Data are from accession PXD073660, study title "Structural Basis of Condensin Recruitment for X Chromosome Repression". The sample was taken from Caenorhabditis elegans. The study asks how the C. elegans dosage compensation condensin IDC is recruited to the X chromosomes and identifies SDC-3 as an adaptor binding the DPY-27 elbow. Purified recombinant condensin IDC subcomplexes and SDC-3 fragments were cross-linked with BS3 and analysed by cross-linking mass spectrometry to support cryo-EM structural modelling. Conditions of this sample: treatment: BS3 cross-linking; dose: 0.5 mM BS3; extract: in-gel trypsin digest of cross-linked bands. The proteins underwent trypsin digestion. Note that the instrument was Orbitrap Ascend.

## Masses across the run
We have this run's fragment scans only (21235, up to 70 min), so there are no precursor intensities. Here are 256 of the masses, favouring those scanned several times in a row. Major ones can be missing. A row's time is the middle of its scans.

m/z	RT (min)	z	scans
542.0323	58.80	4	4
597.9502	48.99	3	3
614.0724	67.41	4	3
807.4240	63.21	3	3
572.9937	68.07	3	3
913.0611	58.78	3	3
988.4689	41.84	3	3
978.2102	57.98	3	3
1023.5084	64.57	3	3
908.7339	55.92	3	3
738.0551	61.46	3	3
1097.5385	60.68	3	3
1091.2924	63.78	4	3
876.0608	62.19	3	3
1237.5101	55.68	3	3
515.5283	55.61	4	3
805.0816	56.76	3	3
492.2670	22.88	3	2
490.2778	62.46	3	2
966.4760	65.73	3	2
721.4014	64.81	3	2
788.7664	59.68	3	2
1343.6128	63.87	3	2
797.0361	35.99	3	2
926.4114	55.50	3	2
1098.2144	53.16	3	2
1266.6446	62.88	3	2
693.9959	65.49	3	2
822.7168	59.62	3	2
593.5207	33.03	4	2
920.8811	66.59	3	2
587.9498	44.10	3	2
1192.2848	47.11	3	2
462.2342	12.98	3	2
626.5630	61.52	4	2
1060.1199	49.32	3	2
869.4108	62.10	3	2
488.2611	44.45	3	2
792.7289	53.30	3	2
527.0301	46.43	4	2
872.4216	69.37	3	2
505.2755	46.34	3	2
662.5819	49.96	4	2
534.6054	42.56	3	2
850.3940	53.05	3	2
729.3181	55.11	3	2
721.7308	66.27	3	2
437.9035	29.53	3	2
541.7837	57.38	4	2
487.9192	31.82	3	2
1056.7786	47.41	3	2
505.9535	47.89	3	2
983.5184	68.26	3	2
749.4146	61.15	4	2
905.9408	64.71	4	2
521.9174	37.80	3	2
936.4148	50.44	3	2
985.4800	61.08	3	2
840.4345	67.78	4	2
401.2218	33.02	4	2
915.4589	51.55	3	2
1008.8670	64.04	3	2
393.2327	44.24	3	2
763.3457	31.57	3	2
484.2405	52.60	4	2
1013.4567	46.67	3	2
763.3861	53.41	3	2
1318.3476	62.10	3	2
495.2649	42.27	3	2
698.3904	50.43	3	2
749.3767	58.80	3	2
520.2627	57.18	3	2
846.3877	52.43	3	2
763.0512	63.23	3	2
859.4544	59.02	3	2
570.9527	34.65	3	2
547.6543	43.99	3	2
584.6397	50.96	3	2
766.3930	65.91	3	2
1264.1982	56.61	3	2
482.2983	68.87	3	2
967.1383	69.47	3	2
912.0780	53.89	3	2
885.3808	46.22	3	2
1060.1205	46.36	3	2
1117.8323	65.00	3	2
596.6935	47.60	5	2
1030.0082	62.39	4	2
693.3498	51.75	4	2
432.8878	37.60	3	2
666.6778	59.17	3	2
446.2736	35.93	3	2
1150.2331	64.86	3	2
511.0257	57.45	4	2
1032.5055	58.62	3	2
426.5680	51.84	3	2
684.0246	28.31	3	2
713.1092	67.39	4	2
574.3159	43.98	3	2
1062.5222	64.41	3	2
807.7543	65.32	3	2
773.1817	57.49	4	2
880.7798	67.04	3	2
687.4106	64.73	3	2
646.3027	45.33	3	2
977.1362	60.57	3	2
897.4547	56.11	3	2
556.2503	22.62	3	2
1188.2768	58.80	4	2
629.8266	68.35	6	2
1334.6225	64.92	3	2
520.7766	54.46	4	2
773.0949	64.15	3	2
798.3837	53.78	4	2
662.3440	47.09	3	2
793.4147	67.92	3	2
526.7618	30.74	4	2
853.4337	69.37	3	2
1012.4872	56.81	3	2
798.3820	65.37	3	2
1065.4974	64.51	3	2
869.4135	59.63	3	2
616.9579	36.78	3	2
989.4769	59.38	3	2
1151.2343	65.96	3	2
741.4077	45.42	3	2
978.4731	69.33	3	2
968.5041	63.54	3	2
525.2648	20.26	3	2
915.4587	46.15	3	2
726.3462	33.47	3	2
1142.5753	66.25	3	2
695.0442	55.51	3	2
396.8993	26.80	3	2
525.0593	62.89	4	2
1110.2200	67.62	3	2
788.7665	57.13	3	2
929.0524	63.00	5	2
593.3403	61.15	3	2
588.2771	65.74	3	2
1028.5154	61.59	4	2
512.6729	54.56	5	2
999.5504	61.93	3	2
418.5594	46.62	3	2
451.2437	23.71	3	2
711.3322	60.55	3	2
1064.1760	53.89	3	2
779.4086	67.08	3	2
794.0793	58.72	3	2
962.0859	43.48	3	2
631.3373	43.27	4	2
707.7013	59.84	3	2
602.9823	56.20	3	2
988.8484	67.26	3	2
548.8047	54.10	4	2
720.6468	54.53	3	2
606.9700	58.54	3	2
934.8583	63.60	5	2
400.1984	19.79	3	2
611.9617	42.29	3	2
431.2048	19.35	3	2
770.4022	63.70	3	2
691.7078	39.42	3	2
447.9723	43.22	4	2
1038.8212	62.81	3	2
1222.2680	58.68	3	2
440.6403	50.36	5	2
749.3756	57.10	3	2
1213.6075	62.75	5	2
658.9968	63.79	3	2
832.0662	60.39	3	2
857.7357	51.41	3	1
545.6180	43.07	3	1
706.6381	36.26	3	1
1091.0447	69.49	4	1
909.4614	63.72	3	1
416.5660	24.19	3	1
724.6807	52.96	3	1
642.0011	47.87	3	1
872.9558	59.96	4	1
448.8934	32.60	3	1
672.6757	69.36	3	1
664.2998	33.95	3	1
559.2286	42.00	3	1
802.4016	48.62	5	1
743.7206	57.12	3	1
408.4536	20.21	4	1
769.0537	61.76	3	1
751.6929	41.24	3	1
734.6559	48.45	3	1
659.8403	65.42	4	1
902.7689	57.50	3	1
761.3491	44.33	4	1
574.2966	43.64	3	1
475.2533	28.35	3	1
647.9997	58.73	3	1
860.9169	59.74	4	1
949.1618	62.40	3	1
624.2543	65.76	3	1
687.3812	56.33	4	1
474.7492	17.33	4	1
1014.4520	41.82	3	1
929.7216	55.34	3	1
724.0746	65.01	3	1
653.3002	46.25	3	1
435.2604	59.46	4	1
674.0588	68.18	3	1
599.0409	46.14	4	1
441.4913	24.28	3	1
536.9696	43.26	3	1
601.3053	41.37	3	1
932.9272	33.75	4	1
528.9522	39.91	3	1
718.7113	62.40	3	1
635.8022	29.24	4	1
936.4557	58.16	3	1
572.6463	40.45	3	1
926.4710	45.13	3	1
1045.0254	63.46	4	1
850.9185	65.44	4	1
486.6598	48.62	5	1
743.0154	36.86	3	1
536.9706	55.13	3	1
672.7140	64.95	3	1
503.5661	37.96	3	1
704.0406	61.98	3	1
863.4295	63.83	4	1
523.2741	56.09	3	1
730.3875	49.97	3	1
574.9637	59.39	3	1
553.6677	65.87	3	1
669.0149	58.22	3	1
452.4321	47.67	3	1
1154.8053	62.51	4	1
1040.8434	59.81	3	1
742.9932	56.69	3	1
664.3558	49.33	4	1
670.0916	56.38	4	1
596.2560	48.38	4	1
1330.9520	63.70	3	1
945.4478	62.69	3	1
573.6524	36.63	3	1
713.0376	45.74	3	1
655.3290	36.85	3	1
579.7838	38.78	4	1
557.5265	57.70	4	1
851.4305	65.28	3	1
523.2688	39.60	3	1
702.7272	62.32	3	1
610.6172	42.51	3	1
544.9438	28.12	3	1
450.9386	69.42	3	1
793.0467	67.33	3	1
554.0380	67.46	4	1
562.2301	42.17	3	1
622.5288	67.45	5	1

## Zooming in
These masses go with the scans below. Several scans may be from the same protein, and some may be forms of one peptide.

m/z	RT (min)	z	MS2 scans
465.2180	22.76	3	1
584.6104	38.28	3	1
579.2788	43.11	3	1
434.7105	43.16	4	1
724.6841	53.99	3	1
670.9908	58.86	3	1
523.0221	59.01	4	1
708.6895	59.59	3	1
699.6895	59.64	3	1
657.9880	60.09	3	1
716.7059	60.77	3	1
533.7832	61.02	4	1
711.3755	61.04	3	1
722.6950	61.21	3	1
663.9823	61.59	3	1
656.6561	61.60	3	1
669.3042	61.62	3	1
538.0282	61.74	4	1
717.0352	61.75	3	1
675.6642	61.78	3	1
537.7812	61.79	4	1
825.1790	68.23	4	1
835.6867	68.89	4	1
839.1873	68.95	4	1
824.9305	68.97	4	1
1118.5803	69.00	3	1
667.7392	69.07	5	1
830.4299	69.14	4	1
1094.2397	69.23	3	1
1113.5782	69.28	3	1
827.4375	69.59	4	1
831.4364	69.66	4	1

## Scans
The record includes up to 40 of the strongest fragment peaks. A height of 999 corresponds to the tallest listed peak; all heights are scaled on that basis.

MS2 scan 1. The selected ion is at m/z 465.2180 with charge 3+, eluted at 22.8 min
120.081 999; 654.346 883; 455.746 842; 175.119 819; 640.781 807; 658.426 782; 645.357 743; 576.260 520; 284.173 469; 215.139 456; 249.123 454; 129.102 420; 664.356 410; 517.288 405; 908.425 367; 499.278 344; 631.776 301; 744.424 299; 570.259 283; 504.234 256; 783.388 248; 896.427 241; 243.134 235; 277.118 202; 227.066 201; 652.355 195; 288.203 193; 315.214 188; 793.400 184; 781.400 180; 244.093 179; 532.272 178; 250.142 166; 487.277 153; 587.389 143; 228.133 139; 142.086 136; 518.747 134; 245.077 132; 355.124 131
Marked peaks: F immonium = 120.081, y1 = 175.119, y9(2+) = 640.781, y8(2+) = 576.260, a2 = 215.139, y4 = 664.356, y3 = 517.288, y6 = 908.425, y3-H2O = 499.278, y9-H2O(2+) = 631.776, b2 = 243.134, y5 = 793.400, y7(2+) = 518.747
Likeliest peptide: IEDQDEFWK[+27.9949]R
ID confidence: outside chance, 30%
From: Condensin complex subunit dpy-26 (dpy-26, G5EGE9), if the peptide is right

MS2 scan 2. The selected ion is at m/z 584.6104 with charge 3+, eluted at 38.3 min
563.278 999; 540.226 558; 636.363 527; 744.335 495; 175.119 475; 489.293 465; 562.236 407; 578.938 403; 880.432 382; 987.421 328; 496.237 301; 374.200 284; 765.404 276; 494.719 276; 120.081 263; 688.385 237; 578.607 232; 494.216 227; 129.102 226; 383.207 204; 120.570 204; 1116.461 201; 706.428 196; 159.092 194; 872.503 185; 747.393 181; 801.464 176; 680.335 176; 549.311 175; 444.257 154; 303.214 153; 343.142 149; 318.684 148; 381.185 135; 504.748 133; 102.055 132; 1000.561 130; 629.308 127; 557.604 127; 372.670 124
Marked peaks: y4 = 636.363, b6 = 744.335, y1 = 175.119, y3 = 489.293, prec-NH3(3+) = 578.938, y6 = 880.432, b8 = 987.421, y7-NH3(2+) = 496.237, y5-H2O(2+) = 374.200, y5 = 765.404, b8(2+)+i = 494.719, F immonium = 120.081, prec-H2O(3+) = 578.607, b8(2+) = 494.216, y5(2+) = 383.207, b9 = 1116.461, W immonium = 159.092, y5-H2O = 747.393, y2 = 303.214, y4(2+) = 318.684, y7(2+) = 504.748, E immonium = 102.055, b5 = 629.308, b6(2+) = 372.670
Likeliest peptide: [+42.0106]-MGRIEDQDEFWKR
ID confidence: favoured, 70%
From: Condensin complex subunit dpy-26 (dpy-26, G5EGE9), if the peptide is right

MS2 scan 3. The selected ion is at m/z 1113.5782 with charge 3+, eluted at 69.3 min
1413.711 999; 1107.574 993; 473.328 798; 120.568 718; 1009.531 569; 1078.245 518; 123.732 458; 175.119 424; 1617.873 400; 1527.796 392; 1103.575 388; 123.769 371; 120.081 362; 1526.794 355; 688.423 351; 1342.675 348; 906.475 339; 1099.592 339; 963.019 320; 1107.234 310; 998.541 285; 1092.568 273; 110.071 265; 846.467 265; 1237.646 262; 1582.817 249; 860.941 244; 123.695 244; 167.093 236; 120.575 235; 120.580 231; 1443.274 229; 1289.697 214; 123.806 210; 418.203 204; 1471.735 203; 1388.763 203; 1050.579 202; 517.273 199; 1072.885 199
Marked peaks: none made
Likeliest peptide: not identified

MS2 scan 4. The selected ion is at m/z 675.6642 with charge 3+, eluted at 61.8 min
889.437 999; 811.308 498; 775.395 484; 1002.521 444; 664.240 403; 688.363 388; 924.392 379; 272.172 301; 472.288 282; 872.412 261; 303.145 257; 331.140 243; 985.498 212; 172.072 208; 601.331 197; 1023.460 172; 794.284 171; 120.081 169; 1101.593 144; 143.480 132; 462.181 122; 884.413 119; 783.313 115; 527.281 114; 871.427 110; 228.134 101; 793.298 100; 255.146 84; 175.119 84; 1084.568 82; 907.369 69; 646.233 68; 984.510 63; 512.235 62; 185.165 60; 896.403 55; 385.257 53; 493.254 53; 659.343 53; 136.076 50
Marked peaks: y8 = 889.437, b6 = 811.308, y7 = 775.395, y9 = 1002.521, b5 = 664.240, y6 = 688.363, b7 = 924.392, y2 = 272.172, y4 = 472.288, y8-NH3 = 872.412, a2 = 303.145, b2 = 331.140, y9-NH3 = 985.498, y5 = 601.331, b8 = 1023.460, F immonium = 120.081, y10 = 1101.593, b3 = 462.181, a6 = 783.313, y8-H2O = 871.427, y4-NH3(2+) = 228.134, b6-H2O = 793.298, y2-NH3 = 255.146, y1 = 175.119, y10-NH3 = 1084.568, b5-H2O = 646.233, y9-H2O = 984.510, a7 = 896.403, y3 = 385.257, y9-NH3(2+) = 493.254
Likeliest peptide: [+57.0215]-SWMSDFIVLNSSESLPR
ID confidence: favoured, 75%
From: Condensin complex subunit dpy-26 (dpy-26, G5EGE9), if the peptide is right

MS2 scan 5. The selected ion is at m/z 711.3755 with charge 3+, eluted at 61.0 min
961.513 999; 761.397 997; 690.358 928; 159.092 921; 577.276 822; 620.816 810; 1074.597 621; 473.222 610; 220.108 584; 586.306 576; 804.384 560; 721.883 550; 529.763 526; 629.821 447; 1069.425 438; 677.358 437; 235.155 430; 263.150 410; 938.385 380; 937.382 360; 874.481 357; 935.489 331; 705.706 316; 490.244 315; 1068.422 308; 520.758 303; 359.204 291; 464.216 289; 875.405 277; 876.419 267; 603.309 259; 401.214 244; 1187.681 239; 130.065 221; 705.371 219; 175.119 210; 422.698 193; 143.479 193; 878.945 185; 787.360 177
Marked peaks: y9 = 961.513, y7 = 761.397, y6 = 690.358, y5 = 577.276, b11-H2O(2+) = 620.816, y10 = 1074.597, b8(2+) = 473.222, b10(2+) = 586.306, b13(2+) = 721.883, b9(2+) = 529.763, b11(2+) = 629.821, b12-H2O(2+) = 677.358, a2 = 235.155, b2 = 263.150, y8 = 874.481, y17(2+) = 935.489, prec-NH3(3+) = 705.706, y4 = 490.244, b9-H2O(2+) = 520.758, y3 = 359.204, b8-H2O(2+) = 464.216, y11 = 1187.681, prec-H2O(3+) = 705.371, y1 = 175.119, b7(2+) = 422.698, y16(2+) = 878.945
Likeliest peptide: [+26.0157]-VHINGC[+57.0215]HTLLSLALSMPSR
ID confidence: probable, 85%
From: Condensin complex subunit dpy-26 (dpy-26, G5EGE9)

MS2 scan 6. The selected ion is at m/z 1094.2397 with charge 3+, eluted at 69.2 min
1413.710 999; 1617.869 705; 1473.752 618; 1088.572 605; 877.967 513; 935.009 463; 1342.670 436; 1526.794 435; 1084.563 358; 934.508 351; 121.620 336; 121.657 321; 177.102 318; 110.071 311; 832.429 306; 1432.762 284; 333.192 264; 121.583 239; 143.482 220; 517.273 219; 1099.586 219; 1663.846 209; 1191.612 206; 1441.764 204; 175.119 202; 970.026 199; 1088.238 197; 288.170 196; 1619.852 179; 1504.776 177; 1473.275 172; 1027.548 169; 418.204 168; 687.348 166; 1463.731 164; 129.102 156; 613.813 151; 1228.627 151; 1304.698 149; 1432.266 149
Marked peaks: y12 = 1413.710, b15 = 1617.869, prec-NH3(3+) = 1088.572, b16(2+) = 877.967, b17(2+)+i = 935.009, y11 = 1342.670, y13 = 1526.794, b17(2+) = 934.508, H immonium = 110.071, y14(2+) = 832.429, b26(2+)+i = 1432.762, y4 = 517.273, y9 = 1099.586, y14 = 1663.846, y1 = 175.119, b18(2+) = 970.026, prec-H2O(3+) = 1088.238, b14 = 1504.776, y3 = 418.204, b13-H2O(2+) = 687.348, b12-H2O(2+) = 613.813, y10 = 1228.627, b26(2+) = 1432.266
Likeliest peptide: MGETVRPSSIVSFLLHIANENNLQIVQDR
ID confidence: probable, 90%
From: Condensin complex subunit dpy-26 (dpy-26, G5EGE9)

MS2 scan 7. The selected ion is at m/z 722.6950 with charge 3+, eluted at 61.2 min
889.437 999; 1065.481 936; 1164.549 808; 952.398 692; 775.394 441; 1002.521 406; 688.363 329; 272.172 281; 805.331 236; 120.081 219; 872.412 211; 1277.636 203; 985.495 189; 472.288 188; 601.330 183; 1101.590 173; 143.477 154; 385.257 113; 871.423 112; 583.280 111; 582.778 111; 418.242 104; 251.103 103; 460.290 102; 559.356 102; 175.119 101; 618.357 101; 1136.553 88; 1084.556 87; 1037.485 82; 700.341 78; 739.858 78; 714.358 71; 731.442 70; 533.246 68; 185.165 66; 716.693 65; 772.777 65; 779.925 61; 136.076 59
Marked peaks: y8 = 889.437, b8 = 1065.481, b9 = 1164.549, b7 = 952.398, y7 = 775.394, y9 = 1002.521, y6 = 688.363, y2 = 272.172, b6 = 805.331, F immonium = 120.081, y8-NH3 = 872.412, b10 = 1277.636, y9-NH3 = 985.495, y4 = 472.288, y5 = 601.330, y10 = 1101.590, y3 = 385.257, y8-H2O = 871.423, b9(2+)+i = 583.280, b9(2+) = 582.778, y1 = 175.119, a9 = 1136.553, y10-NH3 = 1084.556, a8 = 1037.485, b12(2+) = 739.858, b8(2+) = 533.246, prec-H2O(3+) = 716.693
Likeliest peptide: [+26.0157]-RSWM[+15.9949]SDFIVLNSSESLPR
ID confidence: uncertain, 55%
Runners-up: [+26.0157]-RSW[+15.9949]MSDFIVLNSSESLPR (outside chance, 5%)
From: Condensin complex subunit dpy-26 (dpy-26, G5EGE9), if the peptide is right

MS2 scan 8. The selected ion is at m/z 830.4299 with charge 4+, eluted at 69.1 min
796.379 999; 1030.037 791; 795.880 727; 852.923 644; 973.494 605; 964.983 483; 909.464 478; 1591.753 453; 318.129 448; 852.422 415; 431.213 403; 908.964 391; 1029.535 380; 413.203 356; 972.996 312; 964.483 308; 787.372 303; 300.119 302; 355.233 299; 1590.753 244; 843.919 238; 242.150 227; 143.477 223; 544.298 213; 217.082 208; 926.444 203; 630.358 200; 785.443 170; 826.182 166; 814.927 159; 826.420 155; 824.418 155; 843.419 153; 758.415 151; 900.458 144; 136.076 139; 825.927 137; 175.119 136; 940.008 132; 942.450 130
Marked peaks: y17(2+) = 1030.037, b7 = 787.372, y14(2+)+i = 843.919, y5 = 630.358, prec-H2O(4+)+i = 826.182, y14(2+) = 843.419, y6 = 758.415, prec-H2O(4+) = 825.927, y1 = 175.119
Likeliest peptide: M[+15.9949]GETVRPSSIVSFLLHIANENNLQIVQDR plus a sodium ion in place of a proton (+21.982 Da), site not determined
ID confidence: uncertain, 40%
From: Condensin complex subunit dpy-26 (dpy-26, G5EGE9), if the peptide is right

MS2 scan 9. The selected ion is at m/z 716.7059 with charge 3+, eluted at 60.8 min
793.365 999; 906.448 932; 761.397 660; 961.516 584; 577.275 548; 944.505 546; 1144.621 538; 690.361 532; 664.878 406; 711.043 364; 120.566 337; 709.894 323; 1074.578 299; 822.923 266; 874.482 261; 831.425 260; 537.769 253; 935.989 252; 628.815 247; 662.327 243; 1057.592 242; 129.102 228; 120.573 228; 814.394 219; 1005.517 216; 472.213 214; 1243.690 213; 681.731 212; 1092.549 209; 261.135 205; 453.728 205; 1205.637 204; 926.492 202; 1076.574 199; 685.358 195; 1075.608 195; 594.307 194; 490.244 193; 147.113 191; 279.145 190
Marked peaks: y7 = 761.397, y9 = 961.516, y5 = 577.275, y6 = 690.361, y8 = 874.482, b11-H2O(2+) = 628.815, b8-H2O(2+) = 472.213, b2-H2O = 261.135, b12-H2O(2+) = 685.358, b10(2+) = 594.307, y4 = 490.244, b2 = 279.145
Likeliest peptide: [+42.0106]-VHINGC[+57.0215]HTLLSLALSMPSR
ID confidence: outside chance, 35%
From: Condensin complex subunit dpy-26 (dpy-26, G5EGE9), if the peptide is right

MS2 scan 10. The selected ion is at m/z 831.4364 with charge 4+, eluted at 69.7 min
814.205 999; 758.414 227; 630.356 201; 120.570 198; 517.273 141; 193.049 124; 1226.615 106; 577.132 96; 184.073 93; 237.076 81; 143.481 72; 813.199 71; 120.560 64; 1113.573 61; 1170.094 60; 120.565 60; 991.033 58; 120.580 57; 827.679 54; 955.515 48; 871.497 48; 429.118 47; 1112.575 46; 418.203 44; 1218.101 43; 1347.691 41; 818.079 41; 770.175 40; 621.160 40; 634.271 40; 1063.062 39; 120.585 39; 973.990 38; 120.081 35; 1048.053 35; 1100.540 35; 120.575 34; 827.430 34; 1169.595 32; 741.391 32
Marked peaks: y6 = 758.414, y5 = 630.356, y4 = 517.273, b22(2+) = 1226.615, b21(2+)+i = 1170.094, b18(2+) = 991.033, b17(2+) = 955.515, y7 = 871.497, b20(2+) = 1112.575, y3 = 418.203, b22-NH3(2+) = 1218.101, b22(3+) = 818.079, F immonium = 120.081, b19(2+) = 1048.053, b10 = 1100.540, b21(2+) = 1169.595, y6-NH3 = 741.391
Likeliest peptide: [+26.0157]-M[+15.9949]GETVRPSSIVSFLLHIANENNLQIVQDR
ID confidence: outside chance, 25%
From: Condensin complex subunit dpy-26 (dpy-26, G5EGE9), if the peptide is right

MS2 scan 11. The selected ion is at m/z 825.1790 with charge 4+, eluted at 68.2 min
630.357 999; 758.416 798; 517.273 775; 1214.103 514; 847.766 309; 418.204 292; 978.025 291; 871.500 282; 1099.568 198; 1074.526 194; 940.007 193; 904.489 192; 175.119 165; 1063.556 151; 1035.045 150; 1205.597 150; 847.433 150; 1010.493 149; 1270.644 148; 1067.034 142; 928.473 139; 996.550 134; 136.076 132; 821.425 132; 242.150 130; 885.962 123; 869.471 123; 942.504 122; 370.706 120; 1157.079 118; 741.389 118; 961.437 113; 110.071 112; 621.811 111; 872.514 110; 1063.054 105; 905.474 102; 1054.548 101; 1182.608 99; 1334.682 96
Compared with scan 6, the neutral mass is about 16.99 Da heavier. Recurring here: that scan's y1, y3 and y4.
Marked peaks: y5 = 630.357, y6 = 758.416, y4 = 517.273, b22(2+) = 1214.103, b23(3+)+i = 847.766, y3 = 418.204, b18(2+) = 978.025, y7 = 871.500, b20(2+) = 1099.568, b10 = 1074.526, y1 = 175.119, y18(2+)+i = 1063.556, b19(2+) = 1035.045, b22-NH3(2+) = 1205.597, b23(3+) = 847.433, b23(2+) = 1270.644, internal LQ = 242.150, b16(2+) = 885.962, b17(2+) = 942.504, y6-H2O(2+) = 370.706, b21(2+) = 1157.079, y6-NH3 = 741.389, b9 = 961.437, H immonium = 110.071, b12-H2O(2+) = 621.811, y18(2+) = 1063.054, y18-NH3(2+) = 1054.548, b24(2+) = 1334.682
Likeliest peptide: M[+15.9949]GETVRPSSIVSFLLHIANEN[+0.9840]NLQIVQDR
ID confidence: uncertain, 55%
Runners-up: M[+15.9949]GETVRPSSIVSFLLHIANENN[+0.9840]LQIVQDR (outside chance, 25%); MGETVRP[+15.9949]SSIVSFLLHIANEN[+0.9840]NLQIVQDR (outside chance, 5%); M[+15.9949]GETVRPSSIVSFLLHIAN[+0.9840]ENNLQIVQDR (outside chance, 5%)
From: Condensin complex subunit dpy-26 (dpy-26, G5EGE9)

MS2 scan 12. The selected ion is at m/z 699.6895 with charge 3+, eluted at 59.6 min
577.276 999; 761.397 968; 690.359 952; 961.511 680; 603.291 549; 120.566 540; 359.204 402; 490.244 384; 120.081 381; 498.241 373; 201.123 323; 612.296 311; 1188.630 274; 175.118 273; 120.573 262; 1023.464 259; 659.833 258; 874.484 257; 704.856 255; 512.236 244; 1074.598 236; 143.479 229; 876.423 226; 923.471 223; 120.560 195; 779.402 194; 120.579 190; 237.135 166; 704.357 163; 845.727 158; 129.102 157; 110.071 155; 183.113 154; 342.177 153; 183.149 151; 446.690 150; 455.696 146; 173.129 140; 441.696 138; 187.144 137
Compared with scan 5, this peptide measures about 35.06 Da lighter. Shared peaks include that scan's y3, y4, y5, y6, y7, y8, y9 and y10. Shifted by that mass, divided by the ion's charge: that scan's b8(2+) to 455.696, b9(2+) to 512.236, b11(2+) to 612.296, b13(2+) to 704.357.
Marked peaks: y5 = 577.276, y7 = 761.397, y6 = 690.359, y9 = 961.511, b11-H2O(2+) = 603.291, y3 = 359.204, y4 = 490.244, internal LS = 201.123, b11(2+) = 612.296, y1 = 175.118, b9 = 1023.464, b12-H2O(2+) = 659.833, y8 = 874.484, b13(2+)+i = 704.856, b9(2+) = 512.236, y10 = 1074.598, b2 = 237.135, b13(2+) = 704.357, H immonium = 110.071, internal LS-H2O = 183.113, y3-NH3 = 342.177, b8-H2O(2+) = 446.690, b8(2+) = 455.696, internal LS-CO = 173.129
Likeliest peptide: VHINGC[+47.9847]HTLLSLALSMPSR
ID confidence: probable, 85%
From: Condensin complex subunit dpy-26 (dpy-26, G5EGE9)

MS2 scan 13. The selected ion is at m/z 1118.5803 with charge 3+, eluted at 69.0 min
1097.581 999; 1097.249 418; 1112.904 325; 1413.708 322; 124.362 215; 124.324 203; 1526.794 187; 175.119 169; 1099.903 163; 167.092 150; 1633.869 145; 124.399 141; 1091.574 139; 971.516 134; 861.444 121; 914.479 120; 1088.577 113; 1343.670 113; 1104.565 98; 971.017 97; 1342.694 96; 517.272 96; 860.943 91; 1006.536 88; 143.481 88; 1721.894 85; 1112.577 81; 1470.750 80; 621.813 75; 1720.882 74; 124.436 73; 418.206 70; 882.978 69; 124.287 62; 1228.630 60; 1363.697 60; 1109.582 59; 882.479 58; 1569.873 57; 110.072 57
Marked peaks: prec-CH4SO(3+)+i = 1097.581, prec-CH4SO(3+) = 1097.249, prec-NH3(3+) = 1112.904, y12 = 1413.708, y13 = 1526.794, y1 = 175.119, b15 = 1633.869, b17(2+)+i = 971.516, y14(2+)+i = 861.444, b16(2+) = 914.479, b17(2+) = 971.017, y4 = 517.272, y14(2+) = 860.943, b18(2+) = 1006.536, y14+i = 1721.894, prec-H2O(3+) = 1112.577, b12-H2O(2+) = 621.813, y14 = 1720.882, y3 = 418.206, y10 = 1228.630, b15-CH4SO = 1569.873, H immonium = 110.072
Likeliest peptide: M[+15.9949]GETVRPSSIVSFLLH[+57.0215]IANENNLQIVQDR
ID confidence: uncertain, 40%
From: Condensin complex subunit dpy-26 (dpy-26, G5EGE9), if the peptide is right

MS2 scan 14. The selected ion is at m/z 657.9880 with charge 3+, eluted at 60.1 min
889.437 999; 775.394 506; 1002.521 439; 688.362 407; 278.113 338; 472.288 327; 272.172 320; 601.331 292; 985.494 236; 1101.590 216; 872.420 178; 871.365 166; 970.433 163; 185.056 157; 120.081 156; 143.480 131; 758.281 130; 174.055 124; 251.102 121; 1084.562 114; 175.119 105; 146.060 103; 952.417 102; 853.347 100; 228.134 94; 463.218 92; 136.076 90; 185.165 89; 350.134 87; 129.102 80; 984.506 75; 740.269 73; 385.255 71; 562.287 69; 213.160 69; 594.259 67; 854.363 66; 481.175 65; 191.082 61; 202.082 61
Marked peaks: y8 = 889.437, y7 = 775.394, y9 = 1002.521, y6 = 688.362, b2 = 278.113, y4 = 472.288, y2 = 272.172, y5 = 601.331, y9-NH3 = 985.494, y10 = 1101.590, b7 = 871.365, b8 = 970.433, F immonium = 120.081, b6 = 758.281, y10-NH3 = 1084.562, y1 = 175.119, b8-H2O = 952.417, b7-H2O = 853.347, y4-NH3(2+) = 228.134, internal SDFI = 463.218, internal IV-CO = 185.165, internal SDF = 350.134, y9-H2O = 984.506, b6-H2O = 740.269, y3 = 385.255, internal IV = 213.160, internal MSDF = 481.175, internal NS = 202.082
Likeliest peptide: SW[+3.9949]MSDFIVLNSSESLPR
ID confidence: probable, 90%
From: Condensin complex subunit dpy-26 (dpy-26, G5EGE9)

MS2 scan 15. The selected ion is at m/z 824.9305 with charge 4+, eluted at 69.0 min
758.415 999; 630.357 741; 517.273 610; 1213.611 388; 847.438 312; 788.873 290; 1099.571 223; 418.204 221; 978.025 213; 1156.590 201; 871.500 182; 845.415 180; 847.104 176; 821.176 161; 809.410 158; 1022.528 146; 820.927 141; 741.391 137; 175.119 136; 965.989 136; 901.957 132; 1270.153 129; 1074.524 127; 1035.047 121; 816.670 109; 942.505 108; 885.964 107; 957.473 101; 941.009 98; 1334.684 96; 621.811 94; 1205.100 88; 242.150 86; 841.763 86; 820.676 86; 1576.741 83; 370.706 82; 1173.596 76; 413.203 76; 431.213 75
Against scan 6, this peptide measures about 16.00 Da heavier. Recurring here: scan 6's y1, y3 and y4. Moved by the same mass, divided by the ion's charge: scan 6's b16(2+) to 885.964, b17(2+) to 942.505, b18(2+) to 978.025.
Marked peaks: y6 = 758.415, y5 = 630.357, y4 = 517.273, b22(2+) = 1213.611, b23(3+)+i = 847.438, prec(3+) = 1099.571, y3 = 418.204, b18(2+) = 978.025, b21(2+) = 1156.590, y7 = 871.500, b23(3+) = 847.104, prec-NH3(4+)+2i = 821.176, b22(3+) = 809.410, prec-NH3(4+)+i = 820.927, y6-NH3 = 741.391, y1 = 175.119, b23(2+) = 1270.153, b10 = 1074.524, b19(2+) = 1035.047, b17(2+) = 942.505, b16(2+) = 885.964, b12-H2O(2+) = 621.811, b22-NH3(2+) = 1205.100, internal LQ = 242.150, prec-NH3(4+) = 820.676, y6-H2O(2+) = 370.706, b11 = 1173.596
Likeliest peptide: M[+15.9949]GETVRPSSIVSFLLHIANENNLQIVQDR
ID confidence: secure, 98%
From: Condensin complex subunit dpy-26 (dpy-26, G5EGE9)

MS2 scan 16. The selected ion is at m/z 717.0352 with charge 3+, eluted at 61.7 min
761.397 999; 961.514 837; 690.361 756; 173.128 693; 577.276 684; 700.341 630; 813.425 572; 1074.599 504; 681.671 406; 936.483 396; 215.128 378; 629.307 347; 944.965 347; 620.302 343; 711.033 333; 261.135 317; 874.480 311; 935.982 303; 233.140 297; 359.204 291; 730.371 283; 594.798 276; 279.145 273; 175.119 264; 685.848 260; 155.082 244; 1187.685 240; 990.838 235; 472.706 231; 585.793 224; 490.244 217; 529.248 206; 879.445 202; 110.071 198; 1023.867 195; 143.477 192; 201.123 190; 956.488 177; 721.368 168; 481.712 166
Against scan 5, this peptide measures about 16.98 Da heavier. Shared peaks include that scan's y4, y5, y6, y7, y8, y9, y10 and y11. Shifted by that mass, divided by the ion's charge: scan 5's b8(2+) to 481.712, b10(2+) to 594.798, b13(2+) to 730.371.
Marked peaks: y7 = 761.397, y9 = 961.514, y6 = 690.361, internal LS-CO = 173.128, y5 = 577.276, y10 = 1074.599, b11-H2O(2+) = 629.307, prec-H2O(3+) = 711.033, y8 = 874.480, y3 = 359.204, b13(2+) = 730.371, b10(2+) = 594.798, y1 = 175.119, b12-H2O(2+) = 685.848, y11 = 1187.685, b10-H2O(2+) = 585.793, y4 = 490.244, b9-H2O(2+) = 529.248, H immonium = 110.071, internal LS = 201.123, b13-H2O(2+) = 721.368, b8(2+) = 481.712
Likeliest peptide: [+43.0058]-VHINGC[+57.0215]HTLLSLALSMPSR
ID confidence: favoured, 70%
From: Condensin complex subunit dpy-26 (dpy-26, G5EGE9), if the peptide is right

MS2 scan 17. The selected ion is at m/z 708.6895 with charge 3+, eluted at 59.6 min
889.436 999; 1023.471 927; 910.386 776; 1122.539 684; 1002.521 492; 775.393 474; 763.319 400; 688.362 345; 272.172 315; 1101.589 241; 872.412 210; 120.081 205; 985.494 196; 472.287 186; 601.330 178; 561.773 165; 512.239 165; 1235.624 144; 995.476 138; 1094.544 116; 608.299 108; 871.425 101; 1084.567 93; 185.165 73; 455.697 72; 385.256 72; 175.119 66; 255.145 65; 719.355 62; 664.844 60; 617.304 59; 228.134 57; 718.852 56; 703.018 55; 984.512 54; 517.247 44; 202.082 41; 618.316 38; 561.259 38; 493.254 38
Compared with scan 14, this peptide measures about 152.10 Da heavier. Recurring here: scan 14's y3, y4, y5, y6, y7, y8, y9 and y10. Moved by the same mass: that scan's b6 to 910.386 (b7 here), b7 to 1023.471 (b8 here), b8 to 1122.539 (b9 here).
Marked peaks: y8 = 889.436, b8 = 1023.471, b7 = 910.386, b9 = 1122.539, y9 = 1002.521, y7 = 775.393, b6 = 763.319, y6 = 688.362, y2 = 272.172, y10 = 1101.589, y8-NH3 = 872.412, F immonium = 120.081, y9-NH3 = 985.494, y4 = 472.287, y5 = 601.330, b9(2+) = 561.773, b8(2+) = 512.239, b10 = 1235.624, a8 = 995.476, a9 = 1094.544, y8-H2O = 871.425, y10-NH3 = 1084.567, b7(2+) = 455.697, y3 = 385.256, y1 = 175.119, y2-NH3 = 255.145, b12(2+)+i = 719.355, y4-NH3(2+) = 228.134, b12(2+) = 718.852, prec-NH3(3+) = 703.018, y9-H2O = 984.512, internal NS = 202.082, b10(2+) = 618.316, b4 = 561.259, y9-NH3(2+) = 493.254
Likeliest peptide: RSWMSDFIVLNSSESLPR
ID confidence: secure, 99%
From: Condensin complex subunit dpy-26 (dpy-26, G5EGE9)

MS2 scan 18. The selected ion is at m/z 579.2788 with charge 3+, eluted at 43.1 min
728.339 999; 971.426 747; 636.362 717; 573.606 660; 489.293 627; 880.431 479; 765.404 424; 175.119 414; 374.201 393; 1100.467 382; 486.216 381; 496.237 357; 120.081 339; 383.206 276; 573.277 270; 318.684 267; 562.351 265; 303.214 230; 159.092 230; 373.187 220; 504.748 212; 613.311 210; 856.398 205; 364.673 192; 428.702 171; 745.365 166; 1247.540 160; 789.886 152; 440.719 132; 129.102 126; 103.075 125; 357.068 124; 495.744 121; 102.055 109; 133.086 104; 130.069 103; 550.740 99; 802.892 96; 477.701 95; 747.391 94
Marked peaks: b6 = 728.339, b8 = 971.426, y4 = 636.362, prec-NH3(3+) = 573.606, y3 = 489.293, y6 = 880.431, y5 = 765.404, y1 = 175.119, y5-H2O(2+) = 374.201, b9 = 1100.467, b8(2+) = 486.216, y7-NH3(2+) = 496.237, F immonium = 120.081, y5(2+) = 383.206, prec-H2O(3+) = 573.277, y4(2+) = 318.684, y2 = 303.214, W immonium = 159.092, y7(2+) = 504.748, b5 = 613.311, b7 = 856.398, b6(2+) = 364.673, b7(2+) = 428.702, b10 = 1247.540, y12(2+) = 789.886, y6(2+) = 440.719, y7-H2O(2+) = 495.744, E immonium = 102.055, a1 = 130.069, b9(2+) = 550.740, b8-NH3(2+) = 477.701, y5-H2O = 747.391
Likeliest peptide: [+26.0157]-MGRIEDQDEFWKR
ID confidence: uncertain, 45%
From: Condensin complex subunit dpy-26 (dpy-26, G5EGE9), if the peptide is right

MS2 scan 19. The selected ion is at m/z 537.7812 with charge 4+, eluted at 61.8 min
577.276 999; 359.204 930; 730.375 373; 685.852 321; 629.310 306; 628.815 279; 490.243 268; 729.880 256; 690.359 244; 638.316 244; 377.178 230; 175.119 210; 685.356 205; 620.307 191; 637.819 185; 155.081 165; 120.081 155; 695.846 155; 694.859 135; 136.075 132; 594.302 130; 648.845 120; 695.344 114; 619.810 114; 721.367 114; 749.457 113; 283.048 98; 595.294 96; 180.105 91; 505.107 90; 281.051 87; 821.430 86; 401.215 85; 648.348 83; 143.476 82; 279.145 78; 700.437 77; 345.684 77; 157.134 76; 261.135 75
Marked peaks: y5 = 577.276, y3 = 359.204, b13(2+)+i = 730.375, b12-NH3(2+) = 685.852, b11-NH3(2+) = 629.310, b11-H2O(2+) = 628.815, y4 = 490.243, b13(2+) = 729.880, y6 = 690.359, b11(2+)+i = 638.316, y1 = 175.119, b12-H2O(2+) = 685.356, b11(2+) = 637.819, b10(2+) = 594.302, b13-NH3(2+) = 721.367, y3(2+) = 180.105, b15-NH3(2+) = 821.430, b2 = 279.145, y6(2+) = 345.684, b2-H2O = 261.135
Likeliest peptide: [+42.0106]-VHINGC[+57.0215]HTLLSLALSMPSR
ID confidence: uncertain, 40%
From: Condensin complex subunit dpy-26 (dpy-26, G5EGE9), if the peptide is right

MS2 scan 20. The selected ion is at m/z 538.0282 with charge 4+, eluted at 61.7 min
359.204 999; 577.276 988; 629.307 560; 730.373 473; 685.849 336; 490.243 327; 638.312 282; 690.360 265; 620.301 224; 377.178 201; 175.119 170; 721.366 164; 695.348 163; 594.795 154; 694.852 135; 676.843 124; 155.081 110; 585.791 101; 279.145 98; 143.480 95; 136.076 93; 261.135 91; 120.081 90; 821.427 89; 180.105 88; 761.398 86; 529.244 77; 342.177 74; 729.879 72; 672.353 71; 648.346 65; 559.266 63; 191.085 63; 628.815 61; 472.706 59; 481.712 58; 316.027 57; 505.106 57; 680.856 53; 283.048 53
Against scan 5, the neutral mass is about 16.98 Da heavier. Recurring here: that scan's y1, y3, y4, y5, y6 and y7. Moved by the same mass, divided by the ion's charge: scan 5's b8(2+) to 481.712, b10(2+) to 594.795, b11(2+) to 638.312, b13(2+) to 730.373.
Marked peaks: y3 = 359.204, y5 = 577.276, b11-H2O(2+) = 629.307, b13(2+) = 730.373, b12-H2O(2+) = 685.849, y4 = 490.243, b11(2+) = 638.312, y6 = 690.360, y1 = 175.119, b13-H2O(2+) = 721.366, b12(2+)+i = 695.348, b10(2+) = 594.795, b12(2+) = 694.852, b10-H2O(2+) = 585.791, b15-H2O(2+) = 821.427, y3(2+) = 180.105, y7 = 761.398, y3-NH3 = 342.177, y6-H2O = 672.353, y5-H2O = 559.266, b8-H2O(2+) = 472.706, b8(2+) = 481.712
Likeliest peptide: [+43.0058]-VHINGC[+57.0215]HTLLSLALSMPSR
ID confidence: probable, 85%
From: Condensin complex subunit dpy-26 (dpy-26, G5EGE9)

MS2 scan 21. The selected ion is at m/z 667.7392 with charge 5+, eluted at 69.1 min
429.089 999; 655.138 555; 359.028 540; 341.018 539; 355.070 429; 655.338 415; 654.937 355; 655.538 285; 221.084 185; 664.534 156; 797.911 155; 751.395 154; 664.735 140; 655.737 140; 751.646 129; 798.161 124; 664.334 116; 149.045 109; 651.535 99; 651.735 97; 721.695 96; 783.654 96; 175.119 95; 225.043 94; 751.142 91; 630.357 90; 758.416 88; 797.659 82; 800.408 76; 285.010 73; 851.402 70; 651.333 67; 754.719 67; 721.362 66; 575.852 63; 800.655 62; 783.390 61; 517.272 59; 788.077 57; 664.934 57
Marked peaks: prec-CH4SO(5+)+i = 655.138, prec-CH4SO(5+)+2i = 655.338, prec-CH4SO(5+) = 654.937, prec-CH4SO(5+)+3i = 655.538, prec-NH3(5+)+i = 664.534, prec-NH3(5+)+2i = 664.735, prec-NH3(5+) = 664.334, y18(3+)+i = 721.695, y1 = 175.119, y5 = 630.357, y6 = 758.416, y14(2+) = 851.402, y18(3+) = 721.362, y4 = 517.272, prec-NH3(5+)+3i = 664.934
Likeliest peptide: M[+15.9949]GETVRPSSIVSFLLHIANENNLQIVQDR, carrying a potassium ion in place of a proton (+37.956 Da) at an undetermined site
ID confidence: uncertain, 40%
From: Condensin complex subunit dpy-26 (dpy-26, G5EGE9), if the peptide is right

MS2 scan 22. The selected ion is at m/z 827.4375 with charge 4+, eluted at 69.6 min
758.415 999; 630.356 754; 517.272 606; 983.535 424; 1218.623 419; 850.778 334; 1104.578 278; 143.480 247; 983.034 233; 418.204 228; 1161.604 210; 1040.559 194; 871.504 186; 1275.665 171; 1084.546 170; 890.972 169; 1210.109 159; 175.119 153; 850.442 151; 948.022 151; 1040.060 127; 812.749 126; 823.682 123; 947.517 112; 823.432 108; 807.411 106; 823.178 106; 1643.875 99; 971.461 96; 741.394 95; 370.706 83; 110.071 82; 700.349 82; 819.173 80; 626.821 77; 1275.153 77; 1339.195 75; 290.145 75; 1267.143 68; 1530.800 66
Marked peaks: y6 = 758.415, y5 = 630.356, y4 = 517.272, b18(2+)+i = 983.535, b22(2+) = 1218.623, b23(3+)+i = 850.778, b20(2+) = 1104.578, b18(2+) = 983.034, y3 = 418.204, b21(2+) = 1161.604, b19(2+)+i = 1040.559, y7 = 871.504, b23(2+)+i = 1275.665, b10 = 1084.546, b16(2+) = 890.972, b22-NH3(2+) = 1210.109, y1 = 175.119, b23(3+) = 850.442, b17(2+)+i = 948.022, b19(2+) = 1040.060, b22(3+) = 812.749, prec-NH3(4+)+2i = 823.682, b17(2+) = 947.517, prec-NH3(4+)+i = 823.432, prec-NH3(4+) = 823.178, b15 = 1643.875, b9 = 971.461, y6-NH3 = 741.394, y6-H2O(2+) = 370.706, H immonium = 110.071, b6 = 700.349, b12-H2O(2+) = 626.821, b23(2+) = 1275.153, b24(2+) = 1339.195, y2 = 290.145, b14 = 1530.800
Likeliest peptide: [+26.0157]-MGETVRPSSIVSFLLHIANENNLQIVQDR
ID confidence: outside chance, 30%
From: Condensin complex subunit dpy-26 (dpy-26, G5EGE9), if the peptide is right

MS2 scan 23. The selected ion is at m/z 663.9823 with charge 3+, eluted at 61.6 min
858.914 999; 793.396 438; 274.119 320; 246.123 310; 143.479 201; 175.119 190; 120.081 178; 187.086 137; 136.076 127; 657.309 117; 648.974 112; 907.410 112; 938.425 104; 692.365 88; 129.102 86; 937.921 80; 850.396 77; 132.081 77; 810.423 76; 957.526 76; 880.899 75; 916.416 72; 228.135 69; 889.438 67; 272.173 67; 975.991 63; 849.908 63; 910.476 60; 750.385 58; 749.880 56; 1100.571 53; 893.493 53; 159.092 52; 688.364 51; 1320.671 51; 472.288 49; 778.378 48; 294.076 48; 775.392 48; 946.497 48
Relative to scan 14, this peptide measures about 17.98 Da heavier. The peaks in common include scan 14's y1, y2, y4, y6, y7 and y8.
Marked peaks: y15(2+) = 858.914, y14(2+) = 793.396, b2 = 274.119, a2 = 246.123, y1 = 175.119, F immonium = 120.081, y15-NH3(2+) = 850.396, y4-NH3(2+) = 228.135, y8 = 889.438, y2 = 272.173, y15-H2O(2+) = 849.908, y13(2+)+i = 750.385, y13(2+) = 749.880, W immonium = 159.092, y6 = 688.364, y4 = 472.288, y7 = 775.392
Likeliest peptide: SWMSDFIVLNSSESLPR with a sodium ion in place of a proton (+21.982 Da); the site is not settled
ID confidence: probable, 90%
From: Condensin complex subunit dpy-26 (dpy-26, G5EGE9)

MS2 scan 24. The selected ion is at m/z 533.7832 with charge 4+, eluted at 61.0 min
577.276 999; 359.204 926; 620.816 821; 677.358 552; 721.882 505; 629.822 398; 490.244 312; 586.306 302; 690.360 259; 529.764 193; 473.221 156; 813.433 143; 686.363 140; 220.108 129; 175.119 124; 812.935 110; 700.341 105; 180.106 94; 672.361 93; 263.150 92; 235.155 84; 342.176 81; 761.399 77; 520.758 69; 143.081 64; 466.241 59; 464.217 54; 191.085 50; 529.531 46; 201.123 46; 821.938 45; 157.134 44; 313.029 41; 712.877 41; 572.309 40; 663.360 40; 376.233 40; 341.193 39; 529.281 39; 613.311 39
Same neutral mass as scan 5, at another charge and at about the same time. The peaks in common include scan 5's b11(2+), b13(2+), y1, y3, y4, y5, y6 and y7.
Marked peaks: y5 = 577.276, y3 = 359.204, b11-H2O(2+) = 620.816, b12-H2O(2+) = 677.358, b13(2+) = 721.882, b11(2+) = 629.822, y4 = 490.244, b10(2+) = 586.306, y6 = 690.360, b9(2+) = 529.764, b8(2+) = 473.221, b15-NH3(2+) = 813.433, b12(2+) = 686.363, y1 = 175.119, b15-H2O(2+) = 812.935, y3(2+) = 180.106, b2 = 263.150, a2 = 235.155, y3-NH3 = 342.176, y7 = 761.399, b9-H2O(2+) = 520.758, b8-H2O(2+) = 464.217, prec-NH3(4+) = 529.531, internal LS = 201.123, b15(2+) = 821.938, b13-H2O(2+) = 712.877, b3 = 376.233, y3-H2O = 341.193, y14(3+) = 529.281
Likeliest peptide: [+26.0157]-VHINGC[+57.0215]HTLLSLALSMPSR
ID confidence: probable, 85%
From: Condensin complex subunit dpy-26 (dpy-26, G5EGE9)

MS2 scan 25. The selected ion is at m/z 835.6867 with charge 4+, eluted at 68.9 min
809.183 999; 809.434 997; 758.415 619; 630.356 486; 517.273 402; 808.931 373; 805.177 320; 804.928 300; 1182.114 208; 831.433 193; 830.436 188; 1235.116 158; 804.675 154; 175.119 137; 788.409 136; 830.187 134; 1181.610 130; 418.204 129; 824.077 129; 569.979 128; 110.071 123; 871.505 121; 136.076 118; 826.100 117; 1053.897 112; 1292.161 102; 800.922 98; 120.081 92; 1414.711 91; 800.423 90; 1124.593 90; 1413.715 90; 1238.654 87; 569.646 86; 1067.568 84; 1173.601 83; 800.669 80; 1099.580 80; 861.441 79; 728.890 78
Marked peaks: none made
Likeliest peptide: no reliable match

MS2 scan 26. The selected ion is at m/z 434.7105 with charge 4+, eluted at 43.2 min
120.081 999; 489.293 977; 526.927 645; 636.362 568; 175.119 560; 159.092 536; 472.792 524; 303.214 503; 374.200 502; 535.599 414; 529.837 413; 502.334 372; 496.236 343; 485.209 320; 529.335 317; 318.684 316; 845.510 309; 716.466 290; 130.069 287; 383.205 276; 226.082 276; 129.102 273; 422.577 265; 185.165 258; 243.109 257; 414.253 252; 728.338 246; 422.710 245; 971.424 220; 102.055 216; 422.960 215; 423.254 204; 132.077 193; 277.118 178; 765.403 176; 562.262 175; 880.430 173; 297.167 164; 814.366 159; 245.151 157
Marked peaks: F immonium = 120.081, y3 = 489.293, y12(3+) = 526.927, y4 = 636.362, y1 = 175.119, W immonium = 159.092, y2 = 303.214, y5-H2O(2+) = 374.200, y7-NH3(2+) = 496.236, y4(2+) = 318.684, a1 = 130.069, y5(2+) = 383.205, b6 = 728.338, b8 = 971.424, E immonium = 102.055, internal EF = 277.118, y5 = 765.403, y8(2+) = 562.262, y6 = 880.430, y3(2+) = 245.151
Likeliest peptide: [+26.0157]-MGRIEDQDEFWKR
ID confidence: favoured, 80%
From: Condensin complex subunit dpy-26 (dpy-26, G5EGE9), if the peptide is right

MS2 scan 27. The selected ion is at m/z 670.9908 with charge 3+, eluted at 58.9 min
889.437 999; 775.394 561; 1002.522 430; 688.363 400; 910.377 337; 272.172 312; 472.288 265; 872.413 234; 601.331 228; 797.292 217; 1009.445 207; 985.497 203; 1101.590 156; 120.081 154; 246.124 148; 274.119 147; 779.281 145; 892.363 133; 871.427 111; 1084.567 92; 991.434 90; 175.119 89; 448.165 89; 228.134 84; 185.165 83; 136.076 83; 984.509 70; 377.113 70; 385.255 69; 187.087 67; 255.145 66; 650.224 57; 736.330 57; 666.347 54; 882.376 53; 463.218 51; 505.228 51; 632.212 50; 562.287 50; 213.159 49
Marked peaks: none made
Likeliest peptide: no confident match

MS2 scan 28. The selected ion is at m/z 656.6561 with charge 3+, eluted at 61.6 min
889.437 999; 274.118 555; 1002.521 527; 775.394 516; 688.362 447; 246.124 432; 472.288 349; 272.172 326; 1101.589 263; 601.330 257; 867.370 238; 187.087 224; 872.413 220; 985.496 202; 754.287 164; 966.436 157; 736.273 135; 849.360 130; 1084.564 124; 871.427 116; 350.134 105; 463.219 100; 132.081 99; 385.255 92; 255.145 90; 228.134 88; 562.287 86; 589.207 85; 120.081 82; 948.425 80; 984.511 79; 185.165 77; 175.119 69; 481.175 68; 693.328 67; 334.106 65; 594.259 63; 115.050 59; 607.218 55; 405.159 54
Relative to scan 14, this peptide measures about 4.00 Da lighter. The peaks in common include scan 14's y3, y4, y5, y6, y7, y8, y9 and y10. Moved by the same mass: that scan's b2 to 274.118, b6 to 754.287, b7 to 867.370, b8 to 966.436.
Marked peaks: y8 = 889.437, b2 = 274.118, y9 = 1002.521, y7 = 775.394, y6 = 688.362, a2 = 246.124, y4 = 472.288, y2 = 272.172, y10 = 1101.589, y5 = 601.330, b7 = 867.370, y8-NH3 = 872.413, y9-NH3 = 985.496, b6 = 754.287, b8 = 966.436, b6-H2O = 736.273, b7-H2O = 849.360, y10-NH3 = 1084.564, y8-H2O = 871.427, internal SDF = 350.134, internal SDFI = 463.219, y3 = 385.255, y2-NH3 = 255.145, y4-NH3(2+) = 228.134, b5-H2O = 589.207, F immonium = 120.081, b8-H2O = 948.425, y9-H2O = 984.511, y1 = 175.119, internal MSDF = 481.175, internal MSD = 334.106, b5 = 607.218, b3 = 405.159
Likeliest peptide: SWMSDFIVLNSSESLPR
ID confidence: secure, 99%
From: Condensin complex subunit dpy-26 (dpy-26, G5EGE9)

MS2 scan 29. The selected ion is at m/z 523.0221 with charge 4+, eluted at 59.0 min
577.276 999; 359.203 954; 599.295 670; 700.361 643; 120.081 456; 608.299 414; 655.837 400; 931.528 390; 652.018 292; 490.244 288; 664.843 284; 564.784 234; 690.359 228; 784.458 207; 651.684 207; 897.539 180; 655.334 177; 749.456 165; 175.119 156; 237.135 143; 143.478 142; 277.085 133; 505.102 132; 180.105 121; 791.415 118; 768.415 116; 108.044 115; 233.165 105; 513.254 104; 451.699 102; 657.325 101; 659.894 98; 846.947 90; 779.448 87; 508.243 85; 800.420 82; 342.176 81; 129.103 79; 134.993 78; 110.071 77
Relative to scan 12, this peptide measures about 7.99 Da lighter. Shared peaks include scan 12's b2, y1, y3, y4, y5 and y6. Shifted by that mass, divided by the ion's charge: that scan's b8(2+) to 451.699, b9(2+) to 508.243, b11(2+) to 608.299, b13(2+) to 700.361.
Marked peaks: y5 = 577.276, y3 = 359.203, b11-H2O(2+) = 599.295, b13(2+) = 700.361, b11(2+) = 608.299, b12-H2O(2+) = 655.837, y4 = 490.244, b12(2+) = 664.843, b10(2+) = 564.784, y6 = 690.359, y1 = 175.119, b2 = 237.135, y3(2+) = 180.105, b15-H2O(2+) = 791.415, b8(2+) = 451.699, b9(2+) = 508.243, b15(2+) = 800.420, y3-NH3 = 342.176, H immonium = 110.071
Likeliest peptide: VHIN[-17.0265]GC[+57.0215]HTLLSLALSMPSR
ID confidence: favoured, 70%
From: Condensin complex subunit dpy-26 (dpy-26, G5EGE9), if the peptide is right

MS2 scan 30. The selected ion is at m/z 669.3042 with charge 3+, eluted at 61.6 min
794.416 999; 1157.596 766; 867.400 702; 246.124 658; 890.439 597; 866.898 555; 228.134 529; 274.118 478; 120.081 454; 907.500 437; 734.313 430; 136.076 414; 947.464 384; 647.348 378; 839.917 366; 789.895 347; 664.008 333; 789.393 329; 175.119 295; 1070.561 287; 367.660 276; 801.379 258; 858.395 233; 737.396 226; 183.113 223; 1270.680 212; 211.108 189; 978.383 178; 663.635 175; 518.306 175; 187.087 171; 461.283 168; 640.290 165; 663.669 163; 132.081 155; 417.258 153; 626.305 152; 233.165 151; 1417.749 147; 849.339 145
Marked peaks: none made
Likeliest peptide: no reliable match

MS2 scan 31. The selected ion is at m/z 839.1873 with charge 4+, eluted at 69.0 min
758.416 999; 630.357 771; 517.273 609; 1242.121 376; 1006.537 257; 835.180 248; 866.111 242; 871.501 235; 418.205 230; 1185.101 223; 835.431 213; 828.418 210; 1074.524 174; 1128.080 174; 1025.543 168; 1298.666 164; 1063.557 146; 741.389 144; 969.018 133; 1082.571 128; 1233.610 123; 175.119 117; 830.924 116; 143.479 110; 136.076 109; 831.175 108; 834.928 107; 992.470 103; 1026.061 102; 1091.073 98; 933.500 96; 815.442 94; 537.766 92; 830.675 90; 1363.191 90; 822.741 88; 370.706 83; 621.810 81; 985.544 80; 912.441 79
Marked peaks: y6 = 758.416, y5 = 630.357, y4 = 517.273, b22(2+) = 1242.121, b18(2+) = 1006.537, prec-NH3(4+)+i = 835.180, b23(3+) = 866.111, y7 = 871.501, y3 = 418.205, b21(2+) = 1185.101, prec-NH3(4+)+2i = 835.431, b22(3+) = 828.418, b10 = 1074.524, b20(2+) = 1128.080, b23(2+) = 1298.666, b19(2+) = 1063.557, y6-NH3 = 741.389, b22-NH3(2+) = 1233.610, y1 = 175.119, prec-NH3(4+) = 834.928, y18(2+) = 1091.073, b10(2+) = 537.766, y6-H2O(2+) = 370.706, b12-H2O(2+) = 621.810, y8 = 985.544
Likeliest peptide: M[+15.9949]GETVRPSSIVSFLLH[+57.0215]IANENNLQIVQDR
ID confidence: outside chance, 30%
From: Condensin complex subunit dpy-26 (dpy-26, G5EGE9), if the peptide is right

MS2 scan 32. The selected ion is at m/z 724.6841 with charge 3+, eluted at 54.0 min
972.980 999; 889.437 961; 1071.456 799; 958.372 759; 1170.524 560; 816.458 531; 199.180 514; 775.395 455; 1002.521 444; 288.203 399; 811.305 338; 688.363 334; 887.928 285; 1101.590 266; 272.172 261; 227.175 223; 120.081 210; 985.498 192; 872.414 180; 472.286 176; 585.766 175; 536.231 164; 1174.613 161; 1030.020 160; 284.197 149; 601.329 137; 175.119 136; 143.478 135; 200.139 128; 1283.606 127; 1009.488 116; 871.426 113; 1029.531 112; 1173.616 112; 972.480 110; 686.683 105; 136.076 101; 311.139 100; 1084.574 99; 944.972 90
Relative to scan 17, the neutral mass is about 47.98 Da heavier. Shared peaks include scan 17's y2, y4, y5, y6, y7, y8, y9 and y10. Shifted by that mass, divided by the ion's charge: scan 17's b6 to 811.305, b7 to 958.372, b8 to 1071.456, b8(2+) to 536.231, b9 to 1170.524.
Marked peaks: y8 = 889.437, b8 = 1071.456, b7 = 958.372, b9 = 1170.524, y7 = 775.395, y9 = 1002.521, b6 = 811.305, y6 = 688.363, y10 = 1101.590, y2 = 272.172, F immonium = 120.081, y9-NH3 = 985.498, y8-NH3 = 872.414, y4 = 472.286, b9(2+) = 585.766, b8(2+) = 536.231, y5 = 601.329, y1 = 175.119, b10 = 1283.606, y8-H2O = 871.426
Likeliest peptide: RSW[+31.9898]M[+15.9949]SDFIVLNSSESLPR
ID confidence: favoured, 80%
From: Condensin complex subunit dpy-26 (dpy-26, G5EGE9), if the peptide is right

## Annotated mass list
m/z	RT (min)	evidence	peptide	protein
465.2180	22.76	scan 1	IEDQDEFWK[+27.9949]R (only a guess)	dpy-26, if the peptide is right
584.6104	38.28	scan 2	[+42.0106]-MGRIEDQDEFWKR (uncertain)	dpy-26, if the peptide is right
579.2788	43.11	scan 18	[+26.0157]-MGRIEDQDEFWKR (only a guess)	dpy-26, if the peptide is right
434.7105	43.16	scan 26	[+26.0157]-MGRIEDQDEFWKR (uncertain)	dpy-26, if the peptide is right
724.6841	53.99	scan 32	RSW[+31.9898]M[+15.9949]SDFIVLNSSESLPR (uncertain)	dpy-26, if the peptide is right
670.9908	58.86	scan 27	unknown	-
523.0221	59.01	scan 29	VHIN[-17.0265]GC[+57.0215]HTLLSLALSMPSR (uncertain)	dpy-26, if the peptide is right
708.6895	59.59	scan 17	RSWMSDFIVLNSSESLPR	dpy-26
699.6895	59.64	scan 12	VHINGC[+47.9847]HTLLSLALSMPSR	dpy-26
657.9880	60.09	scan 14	SW[+3.9949]MSDFIVLNSSESLPR	dpy-26
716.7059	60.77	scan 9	[+42.0106]-VHINGC[+57.0215]HTLLSLALSMPSR (only a guess)	dpy-26, if the peptide is right
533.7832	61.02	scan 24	[+26.0157]-VHINGC[+57.0215]HTLLSLALSMPSR	dpy-26
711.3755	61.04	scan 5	[+26.0157]-VHINGC[+57.0215]HTLLSLALSMPSR	dpy-26
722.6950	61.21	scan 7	[+26.0157]-RSWM[+15.9949]SDFIVLNSSESLPR (uncertain)	dpy-26, if the peptide is right
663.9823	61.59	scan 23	SWMSDFIVLNSSESLPR + a sodium ion in place of a proton (+21.982 Da) (site open)	dpy-26
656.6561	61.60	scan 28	SWMSDFIVLNSSESLPR	dpy-26
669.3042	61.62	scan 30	unknown	-
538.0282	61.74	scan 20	[+43.0058]-VHINGC[+57.0215]HTLLSLALSMPSR	dpy-26
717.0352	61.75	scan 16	[+43.0058]-VHINGC[+57.0215]HTLLSLALSMPSR (uncertain)	dpy-26, if the peptide is right
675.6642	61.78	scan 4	[+57.0215]-SWMSDFIVLNSSESLPR (uncertain)	dpy-26, if the peptide is right
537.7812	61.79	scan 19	[+42.0106]-VHINGC[+57.0215]HTLLSLALSMPSR (only a guess)	dpy-26, if the peptide is right
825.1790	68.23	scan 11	M[+15.9949]GETVRPSSIVSFLLHIANEN[+0.9840]NLQIVQDR (site uncertain)	dpy-26
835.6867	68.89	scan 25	unknown	-
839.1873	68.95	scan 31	M[+15.9949]GETVRPSSIVSFLLH[+57.0215]IANENNLQIVQDR (only a guess)	dpy-26, if the peptide is right
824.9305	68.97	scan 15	M[+15.9949]GETVRPSSIVSFLLHIANENNLQIVQDR	dpy-26
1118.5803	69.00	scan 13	M[+15.9949]GETVRPSSIVSFLLH[+57.0215]IANENNLQIVQDR (only a guess)	dpy-26, if the peptide is right
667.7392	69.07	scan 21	M[+15.9949]GETVRPSSIVSFLLHIANENNLQIVQDR + a potassium ion in place of a proton (+37.956 Da) (site open) (only a guess)	dpy-26, if the peptide is right
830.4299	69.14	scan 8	M[+15.9949]GETVRPSSIVSFLLHIANENNLQIVQDR, carrying a sodium ion in place of a proton (+21.982 Da) at an undetermined site (only a guess)	dpy-26, if the peptide is right
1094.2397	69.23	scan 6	MGETVRPSSIVSFLLHIANENNLQIVQDR	dpy-26
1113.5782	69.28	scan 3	unknown	-
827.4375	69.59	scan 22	[+26.0157]-MGETVRPSSIVSFLLHIANENNLQIVQDR (only a guess)	dpy-26, if the peptide is right
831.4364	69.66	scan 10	[+26.0157]-M[+15.9949]GETVRPSSIVSFLLHIANENNLQIVQDR (only a guess)	dpy-26, if the peptide is right

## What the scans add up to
- Scans 5, 6, 11, 12, 14, 15, 17, 20, 23, 24 and 28: 4 peptides of Condensin complex subunit dpy-26 (dpy-26, G5EGE9). These scans cover residues 1124-1171 and 1174-1191 of its 1263 residues. Scans 1, 2, 4, 7, 8, 9, 10, 13, 16, 18, 19, 21, 22, 26, 29, 31 and 32 may belong here too.